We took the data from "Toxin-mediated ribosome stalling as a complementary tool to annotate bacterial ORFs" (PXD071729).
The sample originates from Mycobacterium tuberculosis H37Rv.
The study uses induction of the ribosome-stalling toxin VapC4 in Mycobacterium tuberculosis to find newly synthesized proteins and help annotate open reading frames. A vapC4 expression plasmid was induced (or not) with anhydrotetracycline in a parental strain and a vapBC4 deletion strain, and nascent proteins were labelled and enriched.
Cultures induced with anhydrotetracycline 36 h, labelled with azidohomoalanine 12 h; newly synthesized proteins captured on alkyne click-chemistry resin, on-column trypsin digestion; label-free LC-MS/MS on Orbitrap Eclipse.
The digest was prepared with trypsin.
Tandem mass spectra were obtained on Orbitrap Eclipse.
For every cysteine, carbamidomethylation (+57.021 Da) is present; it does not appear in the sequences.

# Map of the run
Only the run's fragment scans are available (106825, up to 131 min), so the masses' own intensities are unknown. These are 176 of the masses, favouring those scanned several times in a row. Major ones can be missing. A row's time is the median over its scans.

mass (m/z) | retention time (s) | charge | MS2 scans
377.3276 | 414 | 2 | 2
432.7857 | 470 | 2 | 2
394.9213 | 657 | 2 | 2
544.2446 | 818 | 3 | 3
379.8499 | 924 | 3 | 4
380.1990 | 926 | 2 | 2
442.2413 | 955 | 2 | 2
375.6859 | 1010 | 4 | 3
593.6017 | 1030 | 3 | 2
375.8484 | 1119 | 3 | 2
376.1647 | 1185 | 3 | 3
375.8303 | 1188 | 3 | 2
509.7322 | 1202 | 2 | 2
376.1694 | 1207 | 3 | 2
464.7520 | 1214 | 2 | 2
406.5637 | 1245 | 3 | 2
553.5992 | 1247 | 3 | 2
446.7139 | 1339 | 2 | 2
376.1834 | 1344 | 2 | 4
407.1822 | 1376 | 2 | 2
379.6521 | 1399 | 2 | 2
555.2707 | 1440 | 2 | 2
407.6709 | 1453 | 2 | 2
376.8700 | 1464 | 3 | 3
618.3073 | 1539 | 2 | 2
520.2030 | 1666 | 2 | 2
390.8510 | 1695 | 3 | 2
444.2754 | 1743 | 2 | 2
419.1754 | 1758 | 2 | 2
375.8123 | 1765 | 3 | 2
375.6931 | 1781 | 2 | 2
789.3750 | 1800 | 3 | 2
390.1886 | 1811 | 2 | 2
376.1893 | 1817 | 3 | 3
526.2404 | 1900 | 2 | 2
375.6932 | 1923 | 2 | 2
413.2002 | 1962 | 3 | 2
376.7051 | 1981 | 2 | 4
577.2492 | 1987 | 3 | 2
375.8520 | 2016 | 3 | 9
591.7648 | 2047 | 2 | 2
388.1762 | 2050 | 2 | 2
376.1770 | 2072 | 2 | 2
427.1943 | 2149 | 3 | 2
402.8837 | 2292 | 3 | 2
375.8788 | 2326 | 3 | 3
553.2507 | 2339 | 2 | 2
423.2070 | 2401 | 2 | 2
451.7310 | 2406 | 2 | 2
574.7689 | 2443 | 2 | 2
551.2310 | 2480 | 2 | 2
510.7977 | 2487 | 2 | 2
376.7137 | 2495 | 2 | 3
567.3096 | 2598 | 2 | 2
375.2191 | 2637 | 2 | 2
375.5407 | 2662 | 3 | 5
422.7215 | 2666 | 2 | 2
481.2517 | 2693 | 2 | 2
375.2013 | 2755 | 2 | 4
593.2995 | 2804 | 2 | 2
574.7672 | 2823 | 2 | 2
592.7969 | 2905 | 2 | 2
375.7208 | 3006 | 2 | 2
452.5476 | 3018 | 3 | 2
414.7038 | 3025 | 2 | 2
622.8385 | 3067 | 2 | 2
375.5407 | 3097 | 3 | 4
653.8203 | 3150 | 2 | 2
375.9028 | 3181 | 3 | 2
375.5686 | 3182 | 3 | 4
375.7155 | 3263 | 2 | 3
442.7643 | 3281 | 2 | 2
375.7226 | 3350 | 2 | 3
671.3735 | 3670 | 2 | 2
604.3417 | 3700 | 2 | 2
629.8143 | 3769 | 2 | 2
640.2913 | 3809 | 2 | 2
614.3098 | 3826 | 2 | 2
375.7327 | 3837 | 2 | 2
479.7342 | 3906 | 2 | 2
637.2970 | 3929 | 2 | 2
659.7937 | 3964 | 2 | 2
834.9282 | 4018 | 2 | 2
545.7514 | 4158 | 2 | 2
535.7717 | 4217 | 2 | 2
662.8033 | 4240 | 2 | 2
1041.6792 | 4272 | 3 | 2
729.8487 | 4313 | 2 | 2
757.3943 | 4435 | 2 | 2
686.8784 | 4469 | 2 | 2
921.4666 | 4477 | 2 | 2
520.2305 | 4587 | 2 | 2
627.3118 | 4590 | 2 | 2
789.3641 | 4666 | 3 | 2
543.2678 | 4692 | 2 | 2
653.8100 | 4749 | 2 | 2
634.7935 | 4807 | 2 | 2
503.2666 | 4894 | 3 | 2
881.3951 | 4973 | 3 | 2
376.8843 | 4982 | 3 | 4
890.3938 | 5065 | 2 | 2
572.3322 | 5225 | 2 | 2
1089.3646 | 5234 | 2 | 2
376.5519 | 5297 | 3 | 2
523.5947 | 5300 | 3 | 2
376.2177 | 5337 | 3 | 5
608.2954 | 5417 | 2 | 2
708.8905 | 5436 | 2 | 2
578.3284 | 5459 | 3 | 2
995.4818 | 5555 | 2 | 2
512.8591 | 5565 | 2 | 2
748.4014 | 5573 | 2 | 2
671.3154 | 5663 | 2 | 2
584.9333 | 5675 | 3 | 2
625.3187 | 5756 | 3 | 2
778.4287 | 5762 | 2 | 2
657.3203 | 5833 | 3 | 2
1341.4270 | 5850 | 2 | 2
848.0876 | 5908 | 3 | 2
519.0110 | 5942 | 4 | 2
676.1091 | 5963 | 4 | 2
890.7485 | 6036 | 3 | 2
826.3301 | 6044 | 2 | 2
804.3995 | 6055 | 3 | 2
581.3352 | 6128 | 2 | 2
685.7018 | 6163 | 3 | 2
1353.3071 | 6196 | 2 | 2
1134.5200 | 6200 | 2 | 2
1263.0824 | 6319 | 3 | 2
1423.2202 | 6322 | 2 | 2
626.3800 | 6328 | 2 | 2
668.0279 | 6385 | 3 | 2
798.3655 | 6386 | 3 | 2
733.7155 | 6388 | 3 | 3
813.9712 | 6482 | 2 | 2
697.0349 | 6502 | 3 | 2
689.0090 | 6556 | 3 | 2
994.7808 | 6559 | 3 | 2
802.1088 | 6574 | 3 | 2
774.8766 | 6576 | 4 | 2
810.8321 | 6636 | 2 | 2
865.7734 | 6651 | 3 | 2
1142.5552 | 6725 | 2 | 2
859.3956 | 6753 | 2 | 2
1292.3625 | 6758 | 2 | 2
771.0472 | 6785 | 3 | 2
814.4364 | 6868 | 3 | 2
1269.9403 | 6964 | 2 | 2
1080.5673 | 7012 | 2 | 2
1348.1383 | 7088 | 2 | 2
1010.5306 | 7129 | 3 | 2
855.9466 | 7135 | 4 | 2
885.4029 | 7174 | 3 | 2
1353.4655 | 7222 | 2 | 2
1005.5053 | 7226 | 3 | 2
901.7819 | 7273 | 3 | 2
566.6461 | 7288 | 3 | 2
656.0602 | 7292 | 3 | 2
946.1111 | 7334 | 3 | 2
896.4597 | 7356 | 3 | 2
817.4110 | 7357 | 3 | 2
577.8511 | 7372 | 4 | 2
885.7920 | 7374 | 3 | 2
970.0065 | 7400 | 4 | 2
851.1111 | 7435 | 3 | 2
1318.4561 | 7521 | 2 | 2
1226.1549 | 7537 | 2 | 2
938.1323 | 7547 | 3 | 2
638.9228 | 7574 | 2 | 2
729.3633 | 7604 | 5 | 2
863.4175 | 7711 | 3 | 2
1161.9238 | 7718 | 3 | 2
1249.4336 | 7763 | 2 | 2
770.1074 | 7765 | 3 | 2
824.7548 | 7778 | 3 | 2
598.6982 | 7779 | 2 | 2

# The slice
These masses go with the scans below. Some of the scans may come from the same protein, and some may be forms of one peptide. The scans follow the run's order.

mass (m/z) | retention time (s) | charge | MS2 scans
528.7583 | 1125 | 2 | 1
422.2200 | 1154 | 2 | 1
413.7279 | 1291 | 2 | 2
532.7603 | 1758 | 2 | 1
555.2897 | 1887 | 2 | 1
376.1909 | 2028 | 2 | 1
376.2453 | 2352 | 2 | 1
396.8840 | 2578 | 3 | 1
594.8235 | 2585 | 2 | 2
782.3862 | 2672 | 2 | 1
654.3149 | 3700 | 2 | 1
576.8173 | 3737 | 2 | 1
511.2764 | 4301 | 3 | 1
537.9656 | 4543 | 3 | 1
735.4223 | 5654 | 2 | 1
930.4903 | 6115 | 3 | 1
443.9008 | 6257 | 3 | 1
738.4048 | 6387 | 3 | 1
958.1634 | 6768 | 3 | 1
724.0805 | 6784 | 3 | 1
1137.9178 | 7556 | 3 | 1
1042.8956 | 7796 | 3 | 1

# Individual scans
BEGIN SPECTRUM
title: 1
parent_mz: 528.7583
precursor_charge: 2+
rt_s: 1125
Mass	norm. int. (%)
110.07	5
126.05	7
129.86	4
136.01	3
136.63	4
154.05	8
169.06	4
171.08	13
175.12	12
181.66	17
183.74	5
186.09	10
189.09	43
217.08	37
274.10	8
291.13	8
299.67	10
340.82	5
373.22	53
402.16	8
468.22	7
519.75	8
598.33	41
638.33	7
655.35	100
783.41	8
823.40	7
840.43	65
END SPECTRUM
Leading candidate: SEGQGPQPTR - near certain
Assignments: 175.12 (y1+), 186.09 (int GQ), 189.09 (a2+), 217.08 (b2+), 274.10 (b3+), 299.67 (y5++), 373.22 (y3+), 402.16 (b4+), 519.75 (precursor-H2O++), 598.33 (y5+), 638.33 (y6-NH3+), 655.35 (y6+), 783.41 (y7+), 840.43 (y8+)

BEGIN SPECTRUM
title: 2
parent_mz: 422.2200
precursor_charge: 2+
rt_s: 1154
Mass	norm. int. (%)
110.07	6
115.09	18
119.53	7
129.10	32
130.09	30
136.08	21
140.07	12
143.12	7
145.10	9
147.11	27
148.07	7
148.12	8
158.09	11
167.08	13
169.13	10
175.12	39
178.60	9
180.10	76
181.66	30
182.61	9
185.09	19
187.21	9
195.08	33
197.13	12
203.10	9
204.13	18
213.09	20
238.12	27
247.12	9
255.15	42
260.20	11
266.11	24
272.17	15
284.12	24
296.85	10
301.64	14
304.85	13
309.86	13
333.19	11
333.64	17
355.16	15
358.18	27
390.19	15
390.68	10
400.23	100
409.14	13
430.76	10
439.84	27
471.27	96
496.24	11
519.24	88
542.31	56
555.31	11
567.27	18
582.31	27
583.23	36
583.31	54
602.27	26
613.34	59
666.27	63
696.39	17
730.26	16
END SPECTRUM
Leading candidate: ETAAAGAPR - near certain
Assignments: 158.09 (y1-NH3+), 175.12 (y1+), 203.10 (a2+), 213.09 (b2-H2O+), 255.15 (y2-NH3+), 272.17 (y2+), 284.12 (b3-H2O+), 355.16 (b4-H2O+), 400.23 (y4+), 471.27 (y5+), 542.31 (y6+), 613.34 (y7+), 696.39 (y8-H2O+)

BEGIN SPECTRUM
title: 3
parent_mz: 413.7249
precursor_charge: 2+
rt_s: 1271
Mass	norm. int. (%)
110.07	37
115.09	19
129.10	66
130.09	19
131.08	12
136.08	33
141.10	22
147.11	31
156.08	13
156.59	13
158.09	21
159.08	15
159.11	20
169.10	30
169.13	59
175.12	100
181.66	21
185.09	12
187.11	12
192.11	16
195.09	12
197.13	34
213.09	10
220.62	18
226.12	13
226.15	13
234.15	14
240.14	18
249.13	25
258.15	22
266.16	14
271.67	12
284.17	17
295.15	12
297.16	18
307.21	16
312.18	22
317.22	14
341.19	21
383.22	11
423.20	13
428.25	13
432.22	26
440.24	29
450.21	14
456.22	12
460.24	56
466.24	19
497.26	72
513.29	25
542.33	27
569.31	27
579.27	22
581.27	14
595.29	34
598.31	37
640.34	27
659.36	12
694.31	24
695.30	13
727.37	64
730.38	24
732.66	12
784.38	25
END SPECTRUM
Leading candidate: VSALDGHK - near certain
Assignments: 110.07 (H immonium), 129.10 (y1-H2O+), 130.09 (y1-NH3+), 147.11 (y1+), 159.11 (a2+), 169.10 (b2-H2O+), 187.11 (b2+), 240.14 (b3-H2O+), 258.15 (b3+), 266.16 (y2-H2O+), 284.17 (y2+), 341.19 (y3+), 456.22 (y4+), 569.31 (y5+), 640.34 (y6+), 727.37 (y7+)
Probably co-isolated: KPVMGETGGAHR, 3+, precursor 413.88. Ions: 175.12 (y1+), 226.15 (b2+), 312.18 (y2+), 383.22 (y3+), 440.24 (y4+), 497.26 (y5+), 513.29 (b5+), 598.31 (y6+), 784.38 (y8+)

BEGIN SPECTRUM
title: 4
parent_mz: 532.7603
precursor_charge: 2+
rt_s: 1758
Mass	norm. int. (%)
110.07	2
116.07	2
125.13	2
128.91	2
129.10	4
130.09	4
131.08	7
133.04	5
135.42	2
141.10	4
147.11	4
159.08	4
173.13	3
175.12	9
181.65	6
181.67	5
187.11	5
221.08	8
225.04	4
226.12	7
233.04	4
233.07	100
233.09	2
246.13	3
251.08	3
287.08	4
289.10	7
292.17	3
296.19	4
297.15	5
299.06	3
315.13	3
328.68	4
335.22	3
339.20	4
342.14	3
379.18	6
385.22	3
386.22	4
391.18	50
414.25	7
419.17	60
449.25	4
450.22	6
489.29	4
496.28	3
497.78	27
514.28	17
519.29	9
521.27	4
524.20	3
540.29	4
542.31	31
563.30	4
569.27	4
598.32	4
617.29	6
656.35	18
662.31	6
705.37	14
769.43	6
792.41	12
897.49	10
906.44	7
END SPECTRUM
Leading candidate: SANSYGAAAPR - near certain
Assignments: 131.08 (a2+), 159.08 (b2+), 175.12 (y1+), 342.14 (b4-H2O+), 414.25 (y4+), 542.31 (y6+), 705.37 (y7+), 792.41 (y8+), 906.44 (y9+)
Probably co-isolated: APGAIHGTSVR, 2+, precursor 533.29. Ions: 226.12 (b3+), 519.29 (y5+), 656.35 (y6+), 769.43 (y7+), 897.49 (y9+)

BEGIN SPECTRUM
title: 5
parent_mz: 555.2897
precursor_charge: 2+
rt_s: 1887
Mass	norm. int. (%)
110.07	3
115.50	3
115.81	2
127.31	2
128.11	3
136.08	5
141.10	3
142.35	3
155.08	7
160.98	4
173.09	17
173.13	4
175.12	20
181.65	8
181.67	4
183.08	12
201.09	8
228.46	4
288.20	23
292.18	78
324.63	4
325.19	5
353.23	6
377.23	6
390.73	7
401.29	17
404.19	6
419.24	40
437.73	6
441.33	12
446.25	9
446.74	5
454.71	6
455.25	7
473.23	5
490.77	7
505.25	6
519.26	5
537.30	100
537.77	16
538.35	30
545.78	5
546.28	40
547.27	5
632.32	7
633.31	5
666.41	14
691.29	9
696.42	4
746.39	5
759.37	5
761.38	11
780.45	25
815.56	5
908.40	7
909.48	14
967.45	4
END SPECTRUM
Leading candidate: EAENQHLLR - near certain
Assignments: 110.07 (H immonium), 173.09 (a2+), 175.12 (y1+), 183.08 (b2-H2O+), 201.09 (b2+), 288.20 (y2+), 325.19 (y5-NH3++), 390.73 (y6++), 401.29 (y3+), 446.25 (y7-H2O++), 446.74 (y7-NH3++), 455.25 (y7++), 490.77 (y8++), 538.35 (y4+), 546.28 (precursor-H2O++), 666.41 (y5+), 691.29 (b6-H2O+), 780.45 (y6+), 909.48 (y7+)

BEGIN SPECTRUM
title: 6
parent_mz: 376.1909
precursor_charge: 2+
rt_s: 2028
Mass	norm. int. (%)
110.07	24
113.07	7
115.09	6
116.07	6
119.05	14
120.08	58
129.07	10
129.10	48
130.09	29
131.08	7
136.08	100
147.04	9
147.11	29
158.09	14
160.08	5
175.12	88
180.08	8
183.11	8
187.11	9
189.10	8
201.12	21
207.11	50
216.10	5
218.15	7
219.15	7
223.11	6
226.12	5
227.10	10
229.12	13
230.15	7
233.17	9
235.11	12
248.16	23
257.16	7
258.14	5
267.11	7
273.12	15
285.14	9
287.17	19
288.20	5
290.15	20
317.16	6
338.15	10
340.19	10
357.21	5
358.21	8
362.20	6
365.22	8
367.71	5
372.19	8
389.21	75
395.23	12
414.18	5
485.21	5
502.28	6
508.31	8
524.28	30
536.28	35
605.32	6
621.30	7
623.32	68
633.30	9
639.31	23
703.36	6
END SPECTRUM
Leading candidate: GASFVDR - near certain
Assignments: 120.08 (F immonium), 129.07 (b2+), 158.09 (y1-NH3+), 175.12 (y1+), 216.10 (b3+), 273.12 (y2-NH3+), 290.15 (y2+), 372.19 (y3-NH3+), 389.21 (y3+), 536.28 (y4+), 623.32 (y5+)

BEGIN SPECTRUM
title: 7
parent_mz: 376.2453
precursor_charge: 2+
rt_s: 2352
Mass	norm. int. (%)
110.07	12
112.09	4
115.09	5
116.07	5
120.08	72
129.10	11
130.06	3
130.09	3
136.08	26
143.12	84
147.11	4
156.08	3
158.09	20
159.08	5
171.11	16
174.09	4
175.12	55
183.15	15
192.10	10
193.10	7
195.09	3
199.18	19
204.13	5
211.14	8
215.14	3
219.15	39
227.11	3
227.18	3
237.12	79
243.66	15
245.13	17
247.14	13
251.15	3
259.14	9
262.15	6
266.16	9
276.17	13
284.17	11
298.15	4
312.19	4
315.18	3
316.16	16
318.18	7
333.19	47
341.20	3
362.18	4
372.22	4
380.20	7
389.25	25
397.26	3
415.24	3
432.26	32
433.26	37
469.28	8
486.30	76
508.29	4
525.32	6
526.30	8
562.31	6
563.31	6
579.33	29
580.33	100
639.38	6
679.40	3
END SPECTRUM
Leading candidate: LLAIGHK - very likely
Assignments: 110.07 (H immonium), 129.10 (y1-H2O+), 130.09 (y1-NH3+), 147.11 (y1+), 199.18 (a2+), 227.18 (b2+), 266.16 (y2-H2O+), 284.17 (y2+), 341.20 (y3+), 508.29 (y5-NH3+), 525.32 (y5+)
Probably co-isolated: AVFVASR, 2+, precursor 375.22. Ions: 171.11 (b2+), 175.12 (y1+), 262.15 (y2+), 318.18 (b3+), 333.19 (y3+), 432.26 (y4+), 579.33 (y5+)

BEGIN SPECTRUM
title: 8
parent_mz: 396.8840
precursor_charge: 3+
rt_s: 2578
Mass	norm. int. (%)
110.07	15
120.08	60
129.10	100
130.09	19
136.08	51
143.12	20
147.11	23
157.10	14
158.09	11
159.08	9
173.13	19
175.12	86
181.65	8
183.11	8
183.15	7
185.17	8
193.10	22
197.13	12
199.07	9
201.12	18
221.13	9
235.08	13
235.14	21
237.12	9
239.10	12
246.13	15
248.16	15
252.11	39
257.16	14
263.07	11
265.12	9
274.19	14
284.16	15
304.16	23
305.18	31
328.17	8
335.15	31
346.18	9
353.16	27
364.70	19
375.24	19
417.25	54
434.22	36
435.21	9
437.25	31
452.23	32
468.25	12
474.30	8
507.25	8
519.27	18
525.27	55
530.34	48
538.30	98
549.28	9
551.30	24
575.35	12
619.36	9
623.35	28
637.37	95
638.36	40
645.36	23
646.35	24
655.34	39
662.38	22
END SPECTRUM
Leading candidate: NHTVVIGYGTK - near certain
Assignments: 110.07 (H immonium), 129.10 (y1-H2O+), 130.09 (y1-NH3+), 136.08 (Y immonium), 147.11 (y1+), 235.08 (b2-NH3+), 248.16 (y2+), 252.11 (b2+), 305.18 (y3+), 335.15 (b3-H2O+), 353.16 (b3+), 434.22 (b4-H2O+), 437.25 (int HTVV), 452.23 (b4+), 468.25 (y4+), 507.25 (y5-H2O+), 525.27 (y5+), 551.30 (b5+)

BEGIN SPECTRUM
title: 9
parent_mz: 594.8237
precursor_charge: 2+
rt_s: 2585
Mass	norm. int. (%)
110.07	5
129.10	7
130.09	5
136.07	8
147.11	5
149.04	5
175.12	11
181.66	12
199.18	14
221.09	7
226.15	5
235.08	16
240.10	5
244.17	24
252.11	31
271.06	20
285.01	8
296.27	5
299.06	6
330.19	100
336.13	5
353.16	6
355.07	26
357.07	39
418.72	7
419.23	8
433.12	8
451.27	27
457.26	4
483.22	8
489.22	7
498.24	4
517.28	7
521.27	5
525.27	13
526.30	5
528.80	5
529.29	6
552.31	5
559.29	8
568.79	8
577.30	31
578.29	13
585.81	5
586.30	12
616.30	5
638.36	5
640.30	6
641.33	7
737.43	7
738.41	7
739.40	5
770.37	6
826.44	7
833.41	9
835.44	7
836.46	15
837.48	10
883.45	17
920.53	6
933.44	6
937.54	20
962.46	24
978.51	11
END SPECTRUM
The same neutral mass as scan 8, in a different charge state and at about the same time. Recurring here: that scan's b2+, b3+, y1+ and y5+.
Leading candidate: NHTVVIGYGTK - near certain
Assignments: 110.07 (H immonium), 129.10 (y1-H2O+), 130.09 (y1-NH3+), 136.07 (Y immonium), 147.11 (y1+), 235.08 (b2-NH3+), 252.11 (b2+), 336.13 (b3-NH3+), 353.16 (b3+), 525.27 (y5+), 528.80 (y10-H2O++), 529.29 (y10-NH3++), 585.81 (precursor-H2O++), 638.36 (y6+), 737.43 (y7+), 937.54 (y9+)

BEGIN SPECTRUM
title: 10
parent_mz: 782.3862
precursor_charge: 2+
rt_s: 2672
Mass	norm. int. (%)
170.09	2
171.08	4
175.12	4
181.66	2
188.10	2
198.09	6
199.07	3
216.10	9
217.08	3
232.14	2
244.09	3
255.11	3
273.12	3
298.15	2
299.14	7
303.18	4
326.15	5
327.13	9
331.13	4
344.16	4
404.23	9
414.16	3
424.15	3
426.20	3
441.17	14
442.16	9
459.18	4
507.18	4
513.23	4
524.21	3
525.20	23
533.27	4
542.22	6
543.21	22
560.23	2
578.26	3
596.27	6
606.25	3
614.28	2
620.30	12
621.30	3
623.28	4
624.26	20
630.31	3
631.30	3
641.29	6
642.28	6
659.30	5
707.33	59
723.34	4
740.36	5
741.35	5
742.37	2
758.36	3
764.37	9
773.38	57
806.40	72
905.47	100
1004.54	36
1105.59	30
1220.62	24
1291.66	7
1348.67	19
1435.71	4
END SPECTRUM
Leading candidate: QSGADTVVVSSETAGR - near certain
Assignments: 175.12 (y1+), 188.10 (a2+), 198.09 (b2-H2O+), 199.07 (b2-NH3+), 216.10 (b2+), 217.08 (int DT), 232.14 (y2+), 244.09 (int GAD), 255.11 (b3-H2O+), 273.12 (b3+), 303.18 (y3+), 326.15 (b4-H2O+), 327.13 (b4-NH3+), 331.13 (int SGAD), 344.16 (b4+), 404.23 (y4+), 441.17 (b5-H2O+), 442.16 (b5-NH3+), 459.18 (b5+), 533.27 (y5+), 542.22 (b6-H2O+), 543.21 (b6-NH3+), 560.23 (b6+), 620.30 (y6+), 631.30 (a7+), 641.29 (b7-H2O+), 642.28 (b7-NH3+), 659.30 (b7+), 707.33 (y7+), 740.36 (b8-H2O+), 741.35 (b8-NH3+), 773.38 (precursor-H2O++), 806.40 (y8+), 905.47 (y9+), 1004.54 (y10+), 1105.59 (y11+), 1220.62 (y12+), 1291.66 (y13+), 1348.67 (y14+), 1435.71 (y15+)

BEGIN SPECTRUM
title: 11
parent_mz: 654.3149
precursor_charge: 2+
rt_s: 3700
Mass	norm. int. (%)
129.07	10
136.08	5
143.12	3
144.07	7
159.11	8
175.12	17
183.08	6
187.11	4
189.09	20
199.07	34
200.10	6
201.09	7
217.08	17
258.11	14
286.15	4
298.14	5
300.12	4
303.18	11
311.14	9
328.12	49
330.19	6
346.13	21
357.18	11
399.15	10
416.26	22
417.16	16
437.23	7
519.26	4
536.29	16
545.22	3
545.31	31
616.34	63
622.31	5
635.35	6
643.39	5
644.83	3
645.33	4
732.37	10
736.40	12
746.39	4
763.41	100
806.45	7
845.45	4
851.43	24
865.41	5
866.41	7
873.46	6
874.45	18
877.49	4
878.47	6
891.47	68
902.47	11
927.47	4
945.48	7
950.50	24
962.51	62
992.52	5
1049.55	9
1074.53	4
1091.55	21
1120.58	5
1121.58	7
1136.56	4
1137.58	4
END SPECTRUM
Leading candidate: DTEAQFAELQR - near certain
Assignments: 175.12 (y1+), 183.08 (int EA-H2O), 189.09 (a2+), 199.07 (b2-H2O+), 200.10 (int AQ), 201.09 (int EA), 217.08 (b2+), 286.15 (y2-NH3+), 303.18 (y2+), 328.12 (b3-H2O+), 346.13 (b3+), 399.15 (b4-H2O+), 416.26 (y3+), 417.16 (b4+), 437.23 (y7-H2O++), 545.22 (b5+), 545.31 (y4+), 616.34 (y5+), 746.39 (y6-NH3+), 763.41 (y6+), 873.46 (y7-H2O+), 874.45 (y7-NH3+), 891.47 (y7+), 945.48 (y8-NH3+), 962.51 (y8+), 1074.53 (y9-NH3+), 1091.55 (y9+)

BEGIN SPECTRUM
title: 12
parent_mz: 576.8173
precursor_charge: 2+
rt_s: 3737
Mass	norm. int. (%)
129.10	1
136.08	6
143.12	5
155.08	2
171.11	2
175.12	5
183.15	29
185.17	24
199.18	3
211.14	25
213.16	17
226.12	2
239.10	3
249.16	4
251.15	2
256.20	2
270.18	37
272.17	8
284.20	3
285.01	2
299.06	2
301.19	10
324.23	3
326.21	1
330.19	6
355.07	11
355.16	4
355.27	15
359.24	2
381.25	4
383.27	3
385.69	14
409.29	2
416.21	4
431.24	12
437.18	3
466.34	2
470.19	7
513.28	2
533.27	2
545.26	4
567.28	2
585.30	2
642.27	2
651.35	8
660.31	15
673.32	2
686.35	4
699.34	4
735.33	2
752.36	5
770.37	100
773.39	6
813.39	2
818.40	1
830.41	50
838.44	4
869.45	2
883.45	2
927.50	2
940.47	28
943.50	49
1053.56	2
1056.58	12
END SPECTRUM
Leading candidate: VLGIPQEDGPK - near certain
Assignments: 129.10 (y1-H2O+), 143.12 (int LG-CO), 155.08 (int GP), 171.11 (int LG), 183.15 (int IP-CO), 185.17 (a2+), 211.14 (int IP), 213.16 (b2+), 226.12 (int PQ), 270.18 (b3+), 284.20 (int LGI), 301.19 (y3+), 355.16 (int PQE), 355.27 (a4+), 381.25 (int LGIP), 383.27 (b4+), 385.69 (y7++), 416.21 (y4+), 470.19 (int PQED), 545.26 (y5+), 673.32 (y6+), 752.36 (y7-H2O+), 770.37 (y7+), 883.45 (y8+), 940.47 (y9+), 1053.56 (y10+)

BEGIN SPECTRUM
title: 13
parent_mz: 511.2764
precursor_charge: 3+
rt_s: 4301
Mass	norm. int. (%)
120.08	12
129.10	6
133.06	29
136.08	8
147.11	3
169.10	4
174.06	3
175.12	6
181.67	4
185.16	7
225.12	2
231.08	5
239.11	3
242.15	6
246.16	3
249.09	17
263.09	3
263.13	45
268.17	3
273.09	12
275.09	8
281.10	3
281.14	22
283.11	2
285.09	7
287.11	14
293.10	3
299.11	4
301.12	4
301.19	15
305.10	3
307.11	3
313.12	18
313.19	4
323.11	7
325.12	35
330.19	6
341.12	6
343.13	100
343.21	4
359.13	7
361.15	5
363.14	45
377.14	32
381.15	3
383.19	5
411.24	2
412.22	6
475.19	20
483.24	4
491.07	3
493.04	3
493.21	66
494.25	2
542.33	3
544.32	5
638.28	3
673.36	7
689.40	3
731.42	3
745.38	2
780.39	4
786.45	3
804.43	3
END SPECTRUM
Leading candidate: IQAVQTSDFIQPGK - very likely
Assignments: 120.08 (F immonium), 129.10 (y1-H2O+), 147.11 (y1+), 225.12 (b2-NH3+), 242.15 (b2+), 301.19 (y3+), 313.19 (b3+), 411.24 (y4-H2O+), 412.22 (y4-NH3+), 542.33 (y5+), 689.40 (y6+), 804.43 (y7+)

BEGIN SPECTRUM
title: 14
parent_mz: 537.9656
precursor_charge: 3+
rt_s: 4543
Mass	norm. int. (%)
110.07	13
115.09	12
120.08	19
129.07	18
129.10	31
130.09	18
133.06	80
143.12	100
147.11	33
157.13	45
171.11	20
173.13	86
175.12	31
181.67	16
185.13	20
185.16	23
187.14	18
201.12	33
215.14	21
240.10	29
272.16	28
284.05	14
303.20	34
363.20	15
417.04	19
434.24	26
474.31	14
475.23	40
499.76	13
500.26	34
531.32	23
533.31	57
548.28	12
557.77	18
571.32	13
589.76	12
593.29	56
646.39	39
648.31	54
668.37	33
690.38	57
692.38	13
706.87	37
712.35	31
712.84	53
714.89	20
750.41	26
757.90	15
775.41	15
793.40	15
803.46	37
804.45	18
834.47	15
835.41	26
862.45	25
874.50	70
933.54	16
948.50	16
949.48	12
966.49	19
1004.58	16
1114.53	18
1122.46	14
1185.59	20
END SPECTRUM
Leading candidate: LAGTQHASSIIVATSR - near certain
Assignments: 110.07 (H immonium), 157.13 (a2+), 175.12 (y1+), 185.13 (b2+), 363.20 (y3+), 434.24 (y4+), 533.31 (y5+), 571.32 (y11++), 646.39 (y6+), 835.41 (b9-H2O+), 933.54 (y9+), 948.50 (b10-H2O+), 949.48 (b10-NH3+), 966.49 (b10+), 1004.58 (y10+)

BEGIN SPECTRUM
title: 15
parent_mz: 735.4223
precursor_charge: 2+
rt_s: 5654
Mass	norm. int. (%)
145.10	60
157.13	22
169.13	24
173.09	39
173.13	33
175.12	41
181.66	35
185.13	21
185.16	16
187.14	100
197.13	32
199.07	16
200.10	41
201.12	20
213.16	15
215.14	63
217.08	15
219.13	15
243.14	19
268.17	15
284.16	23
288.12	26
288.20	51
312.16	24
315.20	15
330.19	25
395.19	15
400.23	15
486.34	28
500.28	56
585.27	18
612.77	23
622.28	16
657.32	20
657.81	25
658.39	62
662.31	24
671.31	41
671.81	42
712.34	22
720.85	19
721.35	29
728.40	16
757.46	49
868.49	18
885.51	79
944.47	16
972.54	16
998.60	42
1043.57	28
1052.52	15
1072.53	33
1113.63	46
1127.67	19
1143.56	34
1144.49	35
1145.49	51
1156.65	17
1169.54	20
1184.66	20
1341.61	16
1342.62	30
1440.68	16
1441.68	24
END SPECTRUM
Leading candidate: LATADIQVGDVLVR - near certain
Assignments: 157.13 (a2+), 175.12 (y1+), 185.13 (b2+), 268.17 (b3-H2O+), 288.12 (int TAD), 486.34 (y4+), 658.39 (y6+), 757.46 (y7+), 868.49 (y8-NH3+), 885.51 (y8+), 998.60 (y9+), 1113.63 (y10+), 1184.66 (y11+)
Probably co-isolated: TLLAGATDLDPDLR, 2+, precursor 735.89. Ions: 215.14 (b2+), 288.20 (y2+), 500.28 (y4+), 944.47 (y8+), 1072.53 (y10+), 1143.56 (y11+)

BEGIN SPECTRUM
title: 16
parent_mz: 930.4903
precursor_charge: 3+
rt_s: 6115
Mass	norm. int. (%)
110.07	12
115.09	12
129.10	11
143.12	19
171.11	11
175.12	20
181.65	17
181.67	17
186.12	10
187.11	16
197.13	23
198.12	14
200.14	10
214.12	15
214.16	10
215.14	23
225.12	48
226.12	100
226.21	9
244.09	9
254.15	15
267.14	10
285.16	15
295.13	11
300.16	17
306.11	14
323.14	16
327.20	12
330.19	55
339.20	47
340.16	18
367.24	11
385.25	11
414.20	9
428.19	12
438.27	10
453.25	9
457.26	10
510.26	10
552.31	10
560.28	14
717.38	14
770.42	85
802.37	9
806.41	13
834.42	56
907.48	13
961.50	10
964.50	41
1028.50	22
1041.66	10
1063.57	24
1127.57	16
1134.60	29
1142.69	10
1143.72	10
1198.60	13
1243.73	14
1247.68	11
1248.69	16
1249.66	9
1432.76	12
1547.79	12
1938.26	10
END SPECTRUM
Leading candidate: not identified
Several fragments fit a peptide of similar m/z: ELGLNPQIVNVNGGAIAVGHPLGM(ox)SGTR, 3+, precursor 929.82. Ions: 175.12 (y1+), 300.16 (b3+), 834.42 (y8+), 1028.50 (y10+), 1127.57 (y11+), 1198.60 (y12+)

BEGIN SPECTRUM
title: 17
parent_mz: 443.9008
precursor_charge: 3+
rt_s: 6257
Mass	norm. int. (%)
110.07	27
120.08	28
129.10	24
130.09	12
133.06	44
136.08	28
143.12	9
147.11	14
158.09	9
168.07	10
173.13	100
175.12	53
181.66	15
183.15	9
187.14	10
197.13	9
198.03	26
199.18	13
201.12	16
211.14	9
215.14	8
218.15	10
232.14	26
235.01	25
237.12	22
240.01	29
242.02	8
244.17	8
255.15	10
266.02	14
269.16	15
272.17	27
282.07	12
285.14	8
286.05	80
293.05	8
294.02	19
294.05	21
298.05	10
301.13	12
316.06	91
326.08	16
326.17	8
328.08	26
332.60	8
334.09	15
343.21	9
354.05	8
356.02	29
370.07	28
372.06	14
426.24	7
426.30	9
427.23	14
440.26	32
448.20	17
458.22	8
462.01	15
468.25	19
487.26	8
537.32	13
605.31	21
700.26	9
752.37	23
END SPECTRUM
Leading candidate: SLLTYFHYASK - near certain
Assignments: 110.07 (H immonium), 120.08 (F immonium), 129.10 (y1-H2O+), 130.09 (y1-NH3+), 136.08 (Y immonium), 147.11 (y1+), 173.13 (a2+), 201.12 (b2+), 448.20 (int YFH), 458.22 (y7++), 468.25 (y4+), 605.31 (y5+), 752.37 (y6+)

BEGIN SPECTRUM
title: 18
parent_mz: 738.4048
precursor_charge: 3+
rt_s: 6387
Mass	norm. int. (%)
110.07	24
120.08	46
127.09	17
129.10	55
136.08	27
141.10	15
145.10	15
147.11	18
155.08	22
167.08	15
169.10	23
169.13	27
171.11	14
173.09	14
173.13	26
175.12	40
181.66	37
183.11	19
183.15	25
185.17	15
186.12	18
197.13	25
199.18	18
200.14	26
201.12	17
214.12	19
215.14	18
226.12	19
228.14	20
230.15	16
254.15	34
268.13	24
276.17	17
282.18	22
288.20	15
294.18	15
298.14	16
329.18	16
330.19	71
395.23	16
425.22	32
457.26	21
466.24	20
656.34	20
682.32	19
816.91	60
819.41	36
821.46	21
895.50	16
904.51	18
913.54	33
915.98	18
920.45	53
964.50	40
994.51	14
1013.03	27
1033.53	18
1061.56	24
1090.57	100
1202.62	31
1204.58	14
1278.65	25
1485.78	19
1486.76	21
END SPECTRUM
Leading candidate: ATVNLTKPIANGLTYNFTFK - near certain
Assignments: 120.08 (F immonium), 129.10 (y1-H2O+), 136.08 (Y immonium), 145.10 (a2+), 147.11 (y1+), 155.08 (b2-H2O+), 173.09 (b2+), 254.15 (b3-H2O+), 276.17 (y2-H2O+), 282.18 (int PIA), 294.18 (y2+), 329.18 (int NLT), 395.23 (y3+), 656.34 (y5+), 819.41 (y6+), 920.45 (y7+), 1033.53 (y8+), 1090.57 (y9+), 1204.58 (y10+), 1485.78 (y13+)

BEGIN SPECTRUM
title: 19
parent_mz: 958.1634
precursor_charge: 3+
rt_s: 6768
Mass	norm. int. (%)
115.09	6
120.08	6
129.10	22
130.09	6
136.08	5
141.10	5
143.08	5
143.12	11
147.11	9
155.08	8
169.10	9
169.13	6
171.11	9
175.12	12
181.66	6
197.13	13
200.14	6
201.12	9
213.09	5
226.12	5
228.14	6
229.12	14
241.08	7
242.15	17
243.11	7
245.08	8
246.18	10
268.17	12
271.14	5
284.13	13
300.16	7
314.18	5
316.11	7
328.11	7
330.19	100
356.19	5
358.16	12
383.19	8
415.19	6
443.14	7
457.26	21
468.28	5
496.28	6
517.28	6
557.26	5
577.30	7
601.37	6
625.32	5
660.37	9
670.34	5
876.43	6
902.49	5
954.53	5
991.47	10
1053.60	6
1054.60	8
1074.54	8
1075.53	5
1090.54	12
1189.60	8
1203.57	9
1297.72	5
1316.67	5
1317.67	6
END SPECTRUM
Leading candidate: TAVAAMVSDELVPGEIVVVDTDSGVLER isolated at M+1 - toss-up
Assignments: 155.08 (b2-H2O+), 175.12 (y1+), 660.37 (y6+), 876.43 (y8+), 991.47 (y9+), 1090.54 (y10+), 1189.60 (y11+)

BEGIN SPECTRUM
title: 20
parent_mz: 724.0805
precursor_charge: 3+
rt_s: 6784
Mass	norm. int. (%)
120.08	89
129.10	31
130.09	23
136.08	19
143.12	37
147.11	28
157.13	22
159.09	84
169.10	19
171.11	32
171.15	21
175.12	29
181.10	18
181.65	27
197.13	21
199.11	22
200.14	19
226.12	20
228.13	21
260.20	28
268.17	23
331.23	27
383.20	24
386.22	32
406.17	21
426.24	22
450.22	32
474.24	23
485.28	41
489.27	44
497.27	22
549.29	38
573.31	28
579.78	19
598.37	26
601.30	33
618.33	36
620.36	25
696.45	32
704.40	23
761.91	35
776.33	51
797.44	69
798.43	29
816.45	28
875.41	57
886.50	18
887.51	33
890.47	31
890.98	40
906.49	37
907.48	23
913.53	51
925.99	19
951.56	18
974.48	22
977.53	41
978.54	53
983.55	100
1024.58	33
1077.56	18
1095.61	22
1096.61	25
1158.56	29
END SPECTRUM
Leading candidate: NLLHEKPELIPAGVEELLR - toss-up; alternatively GPLLAAGSVLAIEPM(ox)LTLGTTK isolated at M+1 - long shot
More than one peptide fits the precursor and some of the fragments.
Assignments (best match): 175.12 (y1+), 200.14 (a2+), 228.13 (b2+), 797.44 (y7-H2O+), 798.43 (y7-NH3+), 886.50 (y8+), 906.49 (y16-H2O++), 983.55 (y9+)
Probably co-isolated: IGANYVPTLNAWADALQAHKDEAIALK, 4+, precursor 724.14. Ions: 147.11 (y1+), 171.11 (b2+), 260.20 (y2+), 331.23 (y3+), 618.33 (b6+), 1024.58 (y9+), 1095.61 (y10+)

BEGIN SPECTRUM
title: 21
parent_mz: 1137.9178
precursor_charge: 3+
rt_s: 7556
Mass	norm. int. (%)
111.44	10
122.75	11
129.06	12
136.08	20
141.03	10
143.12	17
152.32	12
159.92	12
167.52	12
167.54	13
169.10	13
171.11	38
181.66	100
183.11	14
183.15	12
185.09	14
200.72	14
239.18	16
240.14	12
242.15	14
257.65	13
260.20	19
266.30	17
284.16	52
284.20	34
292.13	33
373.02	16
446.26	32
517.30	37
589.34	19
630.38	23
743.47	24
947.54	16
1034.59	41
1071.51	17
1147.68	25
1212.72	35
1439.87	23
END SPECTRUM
Leading candidate: VALVGDAGYCCSPLSGQGTSVALLGAYILAGELK isolated at M+1 - very likely
Assignments: 136.08 (Y immonium), 143.12 (a2+), 171.11 (b2+), 242.15 (int LGA), 260.20 (y2+), 284.20 (b3+), 292.13 (int AGY), 446.26 (y4+), 517.30 (y5+), 630.38 (y6+), 743.47 (y7+), 1034.59 (y10+), 1147.68 (y11+)

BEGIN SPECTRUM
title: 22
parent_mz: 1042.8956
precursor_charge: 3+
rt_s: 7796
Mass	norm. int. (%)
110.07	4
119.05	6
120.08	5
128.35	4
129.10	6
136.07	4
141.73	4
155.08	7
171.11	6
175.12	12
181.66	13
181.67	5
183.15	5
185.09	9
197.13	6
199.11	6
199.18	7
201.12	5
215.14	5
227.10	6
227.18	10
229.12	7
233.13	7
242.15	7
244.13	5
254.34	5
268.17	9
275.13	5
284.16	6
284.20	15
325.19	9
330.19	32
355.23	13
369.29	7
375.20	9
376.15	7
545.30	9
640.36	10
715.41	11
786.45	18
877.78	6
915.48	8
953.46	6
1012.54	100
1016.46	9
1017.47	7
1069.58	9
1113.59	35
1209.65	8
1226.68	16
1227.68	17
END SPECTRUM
Leading candidate: LLGIATTTPSVVEM(ox)IEDLLTPEAGLAVAER isolated at M+1 - very likely
Assignments: 171.11 (int LG), 175.12 (y1+), 185.09 (int PS), 197.13 (int LT-H2O), 199.11 (int TP), 199.18 (a2+), 201.12 (int VE-CO), 215.14 (int LT), 227.10 (int PE), 227.18 (b2+), 229.12 (int VE), 242.15 (int GIA), 284.20 (b3+), 355.23 (int LGIA), 375.20 (y3+), 376.15 (int VEM(ox)), 545.30 (y5+), 715.41 (y7+), 786.45 (y8+), 915.48 (y9+), 1012.54 (y10+), 1113.59 (y11+), 1209.65 (y12-NH3+), 1226.68 (y12+), 1227.68 (y12+ isotope)

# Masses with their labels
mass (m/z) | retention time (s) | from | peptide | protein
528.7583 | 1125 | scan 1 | SEGQGPQPTR | Possible exported protein (P96923)
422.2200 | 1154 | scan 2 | ETAAAGAPR | cyp121
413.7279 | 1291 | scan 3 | VSALDGHK | Delta(24)-sterol reductase (O69686)
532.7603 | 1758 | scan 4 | SANSYGAAAPR | eccB2
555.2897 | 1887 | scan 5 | EAENQHLLR | Possible transmembrane cation transporter (O53346)
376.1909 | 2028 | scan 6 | GASFVDR | Rv1260
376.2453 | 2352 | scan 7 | LLAIGHK | vapB28
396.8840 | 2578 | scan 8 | NHTVVIGYGTK | Possible transmembrane cation transporter (O53346)
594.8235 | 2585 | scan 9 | NHTVVIGYGTK | Possible transmembrane cation transporter (O53346)
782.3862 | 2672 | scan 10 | QSGADTVVVSSETAGR | Possible transmembrane cation transporter (O53346)
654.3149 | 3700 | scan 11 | DTEAQFAELQR | Rv1260
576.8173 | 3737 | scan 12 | VLGIPQEDGPK | cyp121
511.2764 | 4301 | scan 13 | IQAVQTSDFIQPGK | lpqE
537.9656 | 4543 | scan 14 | LAGTQHASSIIVATSR | Possible transmembrane cation transporter (O53346)
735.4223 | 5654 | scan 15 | LATADIQVGDVLVR | cyp121
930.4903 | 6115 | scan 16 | unassigned | -
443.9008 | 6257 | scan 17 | SLLTYFHYASK | Possible exported protein (P96923)
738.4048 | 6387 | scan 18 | ATVNLTKPIANGLTYNFTFK | lpqE
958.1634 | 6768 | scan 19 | TAVAAMVSDELVPGEIVVVDTDSGVLER isolated at M+1 (uncertain) | Possible transmembrane cation transporter (O53346), if the peptide is right
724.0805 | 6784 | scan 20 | NLLHEKPELIPAGVEELLR (uncertain) | cyp121, if the peptide is right
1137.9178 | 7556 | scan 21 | VALVGDAGYCCSPLSGQGTSVALLGAYILAGELK isolated at M+1 | Rv1260
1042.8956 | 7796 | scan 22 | LLGIATTTPSVVEM(ox)IEDLLTPEAGLAVAER isolated at M+1 | Possible transmembrane cation transporter (O53346)

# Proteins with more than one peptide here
- Scans 1 and 17: 2 peptides of Possible exported protein (Rv0633c, P96923). These scans cover residues 216-226 and 266-275 of its 279 residues.
- Scans 2, 12 and 15: 3 peptides of Mycocyclosin synthase (cyp121, P9WPP7). These scans cover residues 64-72, 149-159 and 287-300 of its 396 residues. Scan 20 may belong here too.
- Scans 5, 8, 9, 10, 14 and 22: 5 peptides of Possible transmembrane cation transporter (Rv3200c, O53346). These scans cover residues 147-157, 208-223 and 249-303 of its 355 residues. Scan 19 may belong here too.
- Scans 6, 11 and 21: 3 peptides of Uncharacterized protein Rv1260 (Rv1260, P9WM51). These scans cover residues 71-77, 234-244 and 284-317 of its 372 residues.
- Scans 13 and 18: 2 peptides of Putative lipoprotein LpqE (lpqE, P9WK63). These scans cover residues 62-75 and 141-160 of its 182 residues.